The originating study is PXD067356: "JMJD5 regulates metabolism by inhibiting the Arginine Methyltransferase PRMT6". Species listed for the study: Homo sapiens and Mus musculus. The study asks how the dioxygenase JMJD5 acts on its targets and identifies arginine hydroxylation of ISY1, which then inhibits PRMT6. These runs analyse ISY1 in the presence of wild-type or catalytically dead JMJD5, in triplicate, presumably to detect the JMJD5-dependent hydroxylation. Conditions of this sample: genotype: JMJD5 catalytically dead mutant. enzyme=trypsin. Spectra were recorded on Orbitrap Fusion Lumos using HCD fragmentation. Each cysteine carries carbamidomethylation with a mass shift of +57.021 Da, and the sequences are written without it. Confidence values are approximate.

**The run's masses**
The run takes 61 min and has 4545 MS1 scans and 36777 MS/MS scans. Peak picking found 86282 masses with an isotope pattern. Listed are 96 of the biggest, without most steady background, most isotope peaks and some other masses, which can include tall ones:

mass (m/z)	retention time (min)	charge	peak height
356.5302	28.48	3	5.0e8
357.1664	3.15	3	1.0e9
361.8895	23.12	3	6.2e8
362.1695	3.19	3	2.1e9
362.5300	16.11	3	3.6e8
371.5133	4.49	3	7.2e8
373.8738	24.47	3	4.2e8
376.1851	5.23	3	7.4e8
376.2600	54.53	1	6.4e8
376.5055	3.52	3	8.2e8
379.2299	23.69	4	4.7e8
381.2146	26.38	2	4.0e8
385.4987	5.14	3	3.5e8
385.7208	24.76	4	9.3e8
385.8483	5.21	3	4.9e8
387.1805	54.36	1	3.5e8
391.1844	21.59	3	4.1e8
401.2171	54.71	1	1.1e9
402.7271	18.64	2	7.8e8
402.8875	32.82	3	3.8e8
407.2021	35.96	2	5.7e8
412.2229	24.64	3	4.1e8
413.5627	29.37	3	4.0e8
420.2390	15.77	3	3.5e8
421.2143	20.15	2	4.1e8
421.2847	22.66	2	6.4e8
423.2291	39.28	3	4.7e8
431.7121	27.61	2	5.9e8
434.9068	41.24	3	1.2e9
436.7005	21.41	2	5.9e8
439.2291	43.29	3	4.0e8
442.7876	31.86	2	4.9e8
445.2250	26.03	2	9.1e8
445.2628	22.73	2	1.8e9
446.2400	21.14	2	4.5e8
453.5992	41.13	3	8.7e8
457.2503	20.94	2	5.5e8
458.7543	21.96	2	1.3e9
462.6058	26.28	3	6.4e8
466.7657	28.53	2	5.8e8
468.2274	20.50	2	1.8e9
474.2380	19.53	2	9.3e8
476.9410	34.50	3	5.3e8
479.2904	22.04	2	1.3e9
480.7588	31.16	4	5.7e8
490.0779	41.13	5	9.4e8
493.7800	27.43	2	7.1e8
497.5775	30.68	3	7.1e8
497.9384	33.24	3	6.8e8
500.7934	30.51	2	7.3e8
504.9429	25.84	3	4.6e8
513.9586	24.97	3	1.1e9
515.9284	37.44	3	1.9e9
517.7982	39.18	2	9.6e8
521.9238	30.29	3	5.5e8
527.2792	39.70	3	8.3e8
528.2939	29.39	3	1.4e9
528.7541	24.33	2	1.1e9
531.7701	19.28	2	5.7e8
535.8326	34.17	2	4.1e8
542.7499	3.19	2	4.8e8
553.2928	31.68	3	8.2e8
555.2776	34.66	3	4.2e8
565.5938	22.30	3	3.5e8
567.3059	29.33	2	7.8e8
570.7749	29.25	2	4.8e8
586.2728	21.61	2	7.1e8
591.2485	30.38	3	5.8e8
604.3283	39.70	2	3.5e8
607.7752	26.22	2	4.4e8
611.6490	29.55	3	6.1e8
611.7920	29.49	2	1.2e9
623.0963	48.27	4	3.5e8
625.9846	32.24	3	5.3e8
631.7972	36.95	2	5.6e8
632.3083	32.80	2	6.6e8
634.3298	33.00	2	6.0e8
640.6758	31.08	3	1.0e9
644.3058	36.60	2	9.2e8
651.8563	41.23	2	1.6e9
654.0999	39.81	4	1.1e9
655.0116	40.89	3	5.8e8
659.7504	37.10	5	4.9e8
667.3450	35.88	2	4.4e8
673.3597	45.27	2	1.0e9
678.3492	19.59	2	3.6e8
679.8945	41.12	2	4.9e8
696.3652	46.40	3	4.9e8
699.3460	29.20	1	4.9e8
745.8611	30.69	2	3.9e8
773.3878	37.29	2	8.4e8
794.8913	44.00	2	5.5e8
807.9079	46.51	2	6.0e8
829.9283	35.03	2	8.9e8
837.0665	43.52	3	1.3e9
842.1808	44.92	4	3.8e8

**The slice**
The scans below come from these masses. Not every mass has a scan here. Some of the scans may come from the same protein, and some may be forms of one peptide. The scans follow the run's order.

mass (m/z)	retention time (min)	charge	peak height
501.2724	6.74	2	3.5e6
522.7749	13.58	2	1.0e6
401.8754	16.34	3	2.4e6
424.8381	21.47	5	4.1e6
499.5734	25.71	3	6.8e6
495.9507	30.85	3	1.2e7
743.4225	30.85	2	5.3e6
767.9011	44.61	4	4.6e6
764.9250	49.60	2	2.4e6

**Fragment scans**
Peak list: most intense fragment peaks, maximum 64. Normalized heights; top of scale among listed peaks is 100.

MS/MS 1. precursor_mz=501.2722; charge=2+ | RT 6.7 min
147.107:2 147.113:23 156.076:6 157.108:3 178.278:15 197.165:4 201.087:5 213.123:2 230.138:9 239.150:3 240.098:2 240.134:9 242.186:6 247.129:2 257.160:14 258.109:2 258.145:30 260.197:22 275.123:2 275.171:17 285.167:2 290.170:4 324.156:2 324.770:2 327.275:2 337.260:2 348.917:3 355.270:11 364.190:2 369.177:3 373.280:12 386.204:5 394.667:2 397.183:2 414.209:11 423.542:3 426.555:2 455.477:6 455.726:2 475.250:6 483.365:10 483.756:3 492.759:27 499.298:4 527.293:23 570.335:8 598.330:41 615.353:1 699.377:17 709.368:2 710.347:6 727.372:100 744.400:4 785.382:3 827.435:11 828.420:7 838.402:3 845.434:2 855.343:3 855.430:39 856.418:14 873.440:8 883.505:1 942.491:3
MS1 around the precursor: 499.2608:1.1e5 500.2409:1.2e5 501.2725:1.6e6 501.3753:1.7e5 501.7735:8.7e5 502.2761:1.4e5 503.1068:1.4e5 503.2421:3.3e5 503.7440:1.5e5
Top hit: RQEIAEQK
P(correct): 99%
Also possible: -
Source protein: Kinesin-like protein KIF3B (KIF3B, O15066) (or a close relative)
Labelled peaks:
147.107 2 ?
147.113 23 y1
156.076 6 ?
157.108 3 ?
178.278 15 ?
197.165 4 ?
201.087 5 internal-AE
213.123 2 ?
230.138 9 ?
239.150 3 ?
240.098 2 internal-QE-H2O
240.134 9 ?
242.186 6 ?
247.129 2 ?
257.160 14 y2-H2O
258.109 2 internal-QE
258.145 30 y2-NH3
260.197 22 ?
275.123 2 ?
275.171 17 y2
285.167 2 b2
290.170 4 ?
324.156 2 ?
324.770 2 ?
327.275 2 ?
337.260 2 ?
348.917 3 ?
355.270 11 ?
364.190 2 b6++
369.177 3 ?
373.280 12 ?
386.204 5 y3-H2O
394.667 2 ?
397.183 2 b3-NH3
414.209 11 b3
423.542 3 ?
426.555 2 ?
455.477 6 ?
455.726 2 ?
475.250 6 y4
483.365 10 ?
483.756 3 ?
492.759 27 precursor-NH3++
499.298 4 a4
527.293 23 b4
570.335 8 a5
598.330 41 b5
615.353 1 ?
699.377 17 a6
709.368 2 b6-H2O
710.347 6 b6-NH3
727.372 100 b6
744.400 4 ?
785.382 3 ?
827.435 11 a7
828.420 7 ?
838.402 3 b7-NH3
845.434 2 y7
855.343 3 ?
855.430 39 b7
856.418 14 ?
873.440 8 ?
883.505 1 ?
942.491 3 ?

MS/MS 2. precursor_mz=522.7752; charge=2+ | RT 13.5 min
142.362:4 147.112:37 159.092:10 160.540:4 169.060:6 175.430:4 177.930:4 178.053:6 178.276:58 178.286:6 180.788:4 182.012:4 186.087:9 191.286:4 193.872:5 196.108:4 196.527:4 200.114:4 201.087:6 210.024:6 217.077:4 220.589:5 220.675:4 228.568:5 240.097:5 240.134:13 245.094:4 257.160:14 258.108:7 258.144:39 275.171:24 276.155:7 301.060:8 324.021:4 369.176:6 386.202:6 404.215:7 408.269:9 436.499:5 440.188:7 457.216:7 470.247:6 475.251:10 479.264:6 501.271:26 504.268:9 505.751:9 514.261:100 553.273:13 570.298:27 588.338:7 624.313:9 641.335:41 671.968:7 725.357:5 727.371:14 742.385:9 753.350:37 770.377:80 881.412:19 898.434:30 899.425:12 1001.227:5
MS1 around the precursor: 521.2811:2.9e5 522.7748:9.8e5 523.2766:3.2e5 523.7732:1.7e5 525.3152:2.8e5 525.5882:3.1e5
Against scan 1, the neutral mass is about 43.01 Da heavier. Shared peaks include that scan's y1, y2 and y4. Shifted by that mass: that scan's b3 to 457.216, b4 to 570.298, b5 to 641.335, b6 to 770.377, b7 to 898.434.
Top hit: [Carbamyl]-RQEIAEQK
P(correct): 85%
Also possible: something else 15%
Source protein: Kinesin-like protein KIF3B (KIF3B, O15066) (or a close relative)
Labelled peaks:
142.362 4 ?
147.112 37 y1
159.092 10 ?
160.540 4 ?
169.060 6 ?
175.430 4 ?
177.930 4 ?
178.053 6 ?
178.276 58 ?
178.286 6 ?
180.788 4 ?
182.012 4 ?
186.087 9 ?
191.286 4 ?
193.872 5 ?
196.108 4 ?
196.527 4 ?
200.114 4 b1
201.087 6 internal-AE
210.024 6 ?
217.077 4 ?
220.589 5 ?
220.675 4 ?
228.568 5 ?
240.097 5 internal-QE-H2O
240.134 13 ?
245.094 4 ?
257.160 14 y2-H2O
258.108 7 internal-QE
258.144 39 y2-NH3
275.171 24 y2
276.155 7 ?
301.060 8 ?
324.021 4 ?
369.176 6 ?
386.202 6 y3-H2O
404.215 7 y3
408.269 9 ?
436.499 5 ?
440.188 7 b3-NH3
457.216 7 b3
470.247 6 ?
475.251 10 y4
479.264 6 ?
501.271 26 ?
504.268 9 ?
505.751 9 ?
514.261 100 precursor-NH3++
553.273 13 b4-NH3
570.298 27 b4
588.338 7 y5
624.313 9 b5-NH3
641.335 41 b5
671.968 7 ?
725.357 5 ?
727.371 14 ?
742.385 9 a6
753.350 37 b6-NH3
770.377 80 b6
881.412 19 b7-NH3
898.434 30 b7
899.425 12 ?
1001.227 5 ?

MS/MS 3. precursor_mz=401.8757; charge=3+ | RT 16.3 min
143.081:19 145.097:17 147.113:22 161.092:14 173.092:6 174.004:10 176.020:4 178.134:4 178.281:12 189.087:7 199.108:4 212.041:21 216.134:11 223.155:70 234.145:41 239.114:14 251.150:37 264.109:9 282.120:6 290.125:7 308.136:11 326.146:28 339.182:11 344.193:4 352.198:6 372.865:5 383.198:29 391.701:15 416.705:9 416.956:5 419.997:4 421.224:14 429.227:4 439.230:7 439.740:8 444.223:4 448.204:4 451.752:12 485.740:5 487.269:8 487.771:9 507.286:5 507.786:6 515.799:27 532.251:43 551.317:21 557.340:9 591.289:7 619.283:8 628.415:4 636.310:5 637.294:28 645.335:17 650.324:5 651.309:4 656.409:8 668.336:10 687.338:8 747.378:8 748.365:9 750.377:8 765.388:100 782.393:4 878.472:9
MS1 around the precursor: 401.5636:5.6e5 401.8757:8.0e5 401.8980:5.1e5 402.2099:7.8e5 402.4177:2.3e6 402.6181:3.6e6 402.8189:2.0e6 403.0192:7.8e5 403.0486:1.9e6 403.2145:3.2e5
Top hit: STHIPYRDSK
P(correct): 99%
Also possible: -
Source protein: Kinesin-like protein KIF3B (KIF3B, O15066) (or a close relative)
Labelled peaks:
143.081 19 ?
145.097 17 ?
147.113 22 y1
161.092 14 a2
173.092 6 ?
174.004 10 ?
176.020 4 ?
178.134 4 ?
178.281 12 ?
189.087 7 b2
199.108 4 ?
212.041 21 ?
216.134 11 y2-H2O
223.155 70 ?
234.145 41 y2
239.114 14 ?
251.150 37 ?
264.109 9 ?
282.120 6 ?
290.125 7 ?
308.136 11 b3-H2O
326.146 28 b3
339.182 11 y8+++
344.193 4 ?
352.198 6 internal-THI
372.865 5 y9+++
383.198 29 y6++
391.701 15 ?
416.705 9 ?
416.956 5 ?
419.997 4 ?
421.224 14 b4-H2O
429.227 4 ?
439.230 7 b4
439.740 8 y7++
444.223 4 ?
448.204 4 ?
451.752 12 ?
485.740 5 b8++
487.269 8 ?
487.771 9 ?
507.286 5 ?
507.786 6 ?
515.799 27 ?
532.251 43 internal-PYRD
551.317 21 ?
557.340 9 ?
591.289 7 ?
619.283 8 internal-PYRDS
628.415 4 ?
636.310 5 ?
637.294 28 ?
645.335 17 ?
650.324 5 y5-H2O
651.309 4 y5-NH3
656.409 8 ?
668.336 10 y5
687.338 8 ?
747.378 8 y6-H2O
748.365 9 y6-NH3
750.377 8 ?
765.388 100 y6
782.393 4 ?
878.472 9 y7

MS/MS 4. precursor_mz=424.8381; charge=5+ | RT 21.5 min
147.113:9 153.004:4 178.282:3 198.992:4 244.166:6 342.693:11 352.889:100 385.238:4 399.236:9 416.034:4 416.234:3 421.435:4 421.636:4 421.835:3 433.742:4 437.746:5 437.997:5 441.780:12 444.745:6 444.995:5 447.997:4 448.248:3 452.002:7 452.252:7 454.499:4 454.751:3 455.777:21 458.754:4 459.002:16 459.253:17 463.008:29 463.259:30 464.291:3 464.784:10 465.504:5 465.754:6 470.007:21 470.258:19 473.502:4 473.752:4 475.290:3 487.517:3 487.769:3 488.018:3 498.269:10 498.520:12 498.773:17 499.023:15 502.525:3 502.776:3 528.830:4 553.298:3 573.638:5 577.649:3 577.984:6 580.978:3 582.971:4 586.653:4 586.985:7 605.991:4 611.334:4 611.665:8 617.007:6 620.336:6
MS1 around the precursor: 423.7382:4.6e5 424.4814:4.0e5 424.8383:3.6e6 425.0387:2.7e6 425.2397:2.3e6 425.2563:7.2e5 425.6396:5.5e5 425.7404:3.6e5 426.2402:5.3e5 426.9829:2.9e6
Top hit: unknown

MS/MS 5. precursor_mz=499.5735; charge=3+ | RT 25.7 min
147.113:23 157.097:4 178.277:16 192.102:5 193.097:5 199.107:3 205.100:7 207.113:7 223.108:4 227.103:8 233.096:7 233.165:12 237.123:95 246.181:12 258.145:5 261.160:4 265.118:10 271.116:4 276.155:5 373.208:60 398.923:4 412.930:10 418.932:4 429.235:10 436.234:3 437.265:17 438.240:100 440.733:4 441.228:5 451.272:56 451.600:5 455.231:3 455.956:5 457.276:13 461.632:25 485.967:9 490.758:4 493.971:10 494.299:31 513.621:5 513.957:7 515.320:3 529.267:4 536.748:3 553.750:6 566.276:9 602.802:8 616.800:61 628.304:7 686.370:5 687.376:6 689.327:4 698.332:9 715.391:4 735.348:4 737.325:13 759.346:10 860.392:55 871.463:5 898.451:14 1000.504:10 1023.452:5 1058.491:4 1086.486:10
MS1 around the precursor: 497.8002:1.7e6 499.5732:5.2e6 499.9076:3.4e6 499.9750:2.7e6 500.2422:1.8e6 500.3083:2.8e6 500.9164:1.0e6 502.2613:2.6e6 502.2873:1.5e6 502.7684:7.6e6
Top hit: TYTMEGIRGDPEK
P(correct): 99%
Also possible: -
Source protein: Kinesin-like protein KIF3B (KIF3B, O15066)
Labelled peaks:
147.113 23 y1
157.097 4 ?
178.277 16 ?
192.102 5 ?
193.097 5 ?
199.107 3 ?
205.100 7 ?
207.113 7 ?
223.108 4 ?
227.103 8 ?
233.096 7 ?
233.165 12 ?
237.123 95 a2
246.181 12 ?
258.145 5 y2-H2O
261.160 4 ?
265.118 10 b2
271.116 4 ?
276.155 5 y2
373.208 60 y3
398.923 4 ?
412.930 10 ?
418.932 4 ?
429.235 10 ?
436.234 3 y8++
437.265 17 ?
438.240 100 ?
440.733 4 ?
441.228 5 ?
451.272 56 ?
451.600 5 ?
455.231 3 ?
455.956 5 ?
457.276 13 ?
461.632 25 ?
485.967 9 ?
490.758 4 ?
493.971 10 ?
494.299 31 ?
513.621 5 ?
513.957 7 ?
515.320 3 ?
529.267 4 ?
536.748 3 ?
553.750 6 b10-H2O++
566.276 9 y10++
602.802 8 ?
616.800 61 y11++
628.304 7 ?
686.370 5 ?
687.376 6 ?
689.327 4 y12-H2O++
698.332 9 y12++
715.391 4 ?
735.348 4 ?
737.325 13 ?
759.346 10 ?
860.392 55 ?
871.463 5 y8
898.451 14 ?
1000.504 10 y9
1023.452 5 ?
1058.491 4 ?
1086.486 10 ?

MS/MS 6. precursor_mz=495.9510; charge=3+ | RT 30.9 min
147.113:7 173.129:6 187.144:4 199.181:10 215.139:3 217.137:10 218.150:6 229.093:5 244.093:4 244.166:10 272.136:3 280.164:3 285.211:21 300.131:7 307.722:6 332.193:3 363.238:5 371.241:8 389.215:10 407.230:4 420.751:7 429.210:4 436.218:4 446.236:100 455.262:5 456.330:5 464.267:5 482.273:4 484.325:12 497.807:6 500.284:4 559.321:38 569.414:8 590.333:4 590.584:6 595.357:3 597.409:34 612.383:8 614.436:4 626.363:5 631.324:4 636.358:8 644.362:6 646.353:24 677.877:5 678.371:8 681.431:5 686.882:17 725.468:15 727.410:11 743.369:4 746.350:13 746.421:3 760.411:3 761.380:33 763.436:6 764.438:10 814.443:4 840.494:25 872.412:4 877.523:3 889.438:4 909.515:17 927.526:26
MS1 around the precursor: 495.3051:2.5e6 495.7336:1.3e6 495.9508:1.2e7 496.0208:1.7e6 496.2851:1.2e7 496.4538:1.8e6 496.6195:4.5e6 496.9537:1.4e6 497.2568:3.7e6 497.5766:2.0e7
Top hit: LTRLLQDSLGGNAK
P(correct): 99%
Also possible: -
Source protein: Kinesin-like protein KIF3B (KIF3B, O15066) (or a close relative)
Labelled peaks:
147.113 7 y1
173.129 6 ?
187.144 4 a2
199.181 10 ?
215.139 3 b2
217.137 10 ?
218.150 6 y2
229.093 5 internal-GGN
244.093 4 internal-QD
244.166 10 ?
272.136 3 ?
280.164 3 y6++
285.211 21 ?
300.131 7 internal-GGNA
307.722 6 ?
332.193 3 y3
363.238 5 b6++
371.241 8 b3
389.215 10 y4
407.230 4 ?
420.751 7 b7++
429.210 4 y5-NH3
436.218 4 y9-H2O++
446.236 100 y5
455.262 5 b8-H2O++
456.330 5 a4
464.267 5 b8++
482.273 4 ?
484.325 12 b4
497.807 6 ?
500.284 4 ?
559.321 38 y6
569.414 8 a5
590.333 4 ?
590.584 6 ?
595.357 3 ?
597.409 34 b5
612.383 8 ?
614.436 4 ?
626.363 5 ?
631.324 4 ?
636.358 8 y12++
644.362 6 ?
646.353 24 y7
677.877 5 y13-H2O++
678.371 8 y13-NH3++
681.431 5 ?
686.882 17 y13++
725.468 15 b6
727.410 11 ?
743.369 4 y8-H2O
746.350 13 ?
746.421 3 ?
760.411 3 ?
761.380 33 y8
763.436 6 ?
764.438 10 ?
814.443 4 ?
840.494 25 b7
872.412 4 y9-NH3
877.523 3 ?
889.438 4 y9
909.515 17 b8-H2O
927.526 26 b8

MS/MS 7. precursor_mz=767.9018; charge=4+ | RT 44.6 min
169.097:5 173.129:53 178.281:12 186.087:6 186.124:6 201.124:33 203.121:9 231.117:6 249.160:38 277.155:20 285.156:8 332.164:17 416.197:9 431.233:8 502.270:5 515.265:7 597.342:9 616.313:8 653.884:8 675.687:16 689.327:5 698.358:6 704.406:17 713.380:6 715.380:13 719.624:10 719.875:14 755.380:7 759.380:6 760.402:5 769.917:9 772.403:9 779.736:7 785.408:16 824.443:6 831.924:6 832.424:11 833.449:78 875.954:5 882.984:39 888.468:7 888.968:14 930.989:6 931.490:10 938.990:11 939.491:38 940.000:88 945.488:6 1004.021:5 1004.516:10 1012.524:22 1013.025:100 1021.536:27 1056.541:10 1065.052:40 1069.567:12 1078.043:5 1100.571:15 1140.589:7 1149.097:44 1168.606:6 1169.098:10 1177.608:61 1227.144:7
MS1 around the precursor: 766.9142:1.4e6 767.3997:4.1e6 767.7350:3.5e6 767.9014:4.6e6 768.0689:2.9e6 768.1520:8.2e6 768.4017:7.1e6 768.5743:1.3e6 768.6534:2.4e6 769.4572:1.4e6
Top hit: TVMVANVGPASYNVEETLTTLRYANRAK
P(correct): 99%
Also possible: -
Source protein: Kinesin-like protein KIF3B (KIF3B, O15066)
Labelled peaks:
169.097 5 internal-PA
173.129 53 a2
178.281 12 ?
186.087 6 internal-AN
186.124 6 ?
201.124 33 b2
203.121 9 internal-VM-CO
231.117 6 internal-VM
249.160 38 ?
277.155 20 ?
285.156 8 internal-VAN
332.164 17 b3
416.197 9 internal-MVAN
431.233 8 b4
502.270 5 b5
515.265 7 ?
597.342 9 y10++
616.313 8 b6
653.884 8 y11++
675.687 16 ?
689.327 5 ?
698.358 6 b7-NH3
704.406 17 y12++
713.380 6 ?
715.380 13 b7
719.624 10 ?
719.875 14 ?
755.380 7 b8-NH3
759.380 6 ?
760.402 5 ?
769.917 9 ?
772.403 9 b8
779.736 7 ?
785.408 16 y21+++
824.443 6 y14-H2O++
831.924 6 ?
832.424 11 ?
833.449 78 y14++
875.954 5 ?
882.984 39 y15++
888.468 7 ?
888.968 14 ?
930.989 6 ?
931.490 10 y16-NH3++
938.990 11 ?
939.491 38 ?
940.000 88 y16++
945.488 6 ?
1004.021 5 ?
1004.516 10 ?
1012.524 22 y17-H2O++
1013.025 100 y17-NH3++
1021.536 27 y17++
1056.541 10 y18-NH3++
1065.052 40 y18++
1069.567 12 ?
1078.043 5 ?
1100.571 15 y19++
1140.589 7 y20-NH3++
1149.097 44 y20++
1168.606 6 y21-H2O++
1169.098 10 y21-NH3++
1177.608 61 y21++
1227.144 7 y22++

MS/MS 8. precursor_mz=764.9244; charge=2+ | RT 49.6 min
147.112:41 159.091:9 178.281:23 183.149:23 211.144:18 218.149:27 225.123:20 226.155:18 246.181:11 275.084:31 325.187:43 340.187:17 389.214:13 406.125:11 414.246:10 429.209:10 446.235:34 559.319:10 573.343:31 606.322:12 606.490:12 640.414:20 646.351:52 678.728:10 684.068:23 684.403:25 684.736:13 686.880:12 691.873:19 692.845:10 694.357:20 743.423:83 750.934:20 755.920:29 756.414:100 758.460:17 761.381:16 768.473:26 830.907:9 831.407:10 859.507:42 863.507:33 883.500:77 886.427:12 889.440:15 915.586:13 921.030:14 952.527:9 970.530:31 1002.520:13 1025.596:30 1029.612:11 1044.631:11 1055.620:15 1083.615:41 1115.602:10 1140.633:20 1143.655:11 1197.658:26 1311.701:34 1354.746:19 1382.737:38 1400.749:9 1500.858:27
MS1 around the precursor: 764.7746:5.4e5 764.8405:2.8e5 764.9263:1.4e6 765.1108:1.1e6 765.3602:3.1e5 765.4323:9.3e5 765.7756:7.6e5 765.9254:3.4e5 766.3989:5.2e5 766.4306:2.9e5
Against scan 6, the neutral mass is about 43.00 Da heavier. Shared peaks include scan 6's y2, y4, y5, y6, y7, y8, y9 and y13++. Shifted by that mass: that scan's b3 to 414.246, b5 to 640.414, b6 to 768.473, b7 to 883.500, b8 to 970.530.
Top hit: [Carbamyl]-LTRLLQDSLGGNAK
P(correct): 80%
Also possible: something else 20%
Source protein: Kinesin-like protein KIF3B (KIF3B, O15066) (or a close relative), if the peptide is right
Labelled peaks:
147.112 41 y1
159.091 9 ?
178.281 23 ?
183.149 23 ?
211.144 18 ?
218.149 27 y2
225.123 20 ?
226.155 18 ?
246.181 11 ?
275.084 31 ?
325.187 43 ?
340.187 17 ?
389.214 13 y4
406.125 11 ?
414.246 10 b3
429.209 10 y5-NH3
446.235 34 y5
559.319 10 y6
573.343 31 ?
606.322 12 ?
606.490 12 ?
640.414 20 b5
646.351 52 y7
678.728 10 ?
684.068 23 ?
684.403 25 ?
684.736 13 ?
686.880 12 y13++
691.873 19 b13++
692.845 10 ?
694.357 20 ?
743.423 83 ?
750.934 20 ?
755.920 29 precursor-H2O++
756.414 100 precursor-NH3++
758.460 17 ?
761.381 16 y8
768.473 26 b6
830.907 9 ?
831.407 10 ?
859.507 42 ?
863.507 33 ?
883.500 77 b7
886.427 12 ?
889.440 15 y9
915.586 13 ?
921.030 14 ?
952.527 9 b8-H2O
970.530 31 b8
1002.520 13 y10
1025.596 30 ?
1029.612 11 ?
1044.631 11 ?
1055.620 15 a9
1083.615 41 b9
1115.602 10 y11
1140.633 20 b10
1143.655 11 ?
1197.658 26 b11
1311.701 34 b12
1354.746 19 y13-H2O
1382.737 38 b13
1400.749 9 ?
1500.858 27 ?

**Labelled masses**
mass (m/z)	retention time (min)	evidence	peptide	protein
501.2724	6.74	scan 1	RQEIAEQK	KIF3B (or a close relative)
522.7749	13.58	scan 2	[Carbamyl]-RQEIAEQK	KIF3B (or a close relative)
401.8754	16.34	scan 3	STHIPYRDSK	KIF3B (or a close relative)
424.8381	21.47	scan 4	unassigned	-
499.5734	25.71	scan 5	TYTMEGIRGDPEK	KIF3B
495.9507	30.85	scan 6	LTRLLQDSLGGNAK	KIF3B (or a close relative)
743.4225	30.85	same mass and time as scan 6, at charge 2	LTRLLQDSLGGNAK	KIF3B (or a close relative)
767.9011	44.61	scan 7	TVMVANVGPASYNVEETLTTLRYANRAK	KIF3B
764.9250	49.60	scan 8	[Carbamyl]-LTRLLQDSLGGNAK (uncertain)	KIF3B (or a close relative), if the peptide is right

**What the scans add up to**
- Scans 1, 2, 3, 5, 6 and 7: 5 peptides of Kinesin-like protein KIF3B (KIF3B, O15066). These scans cover residues 103-115, 287-338 and 496-503 of its 747 residues. 3 of the peptides could also come from a close relative. Scan 8 may belong here too.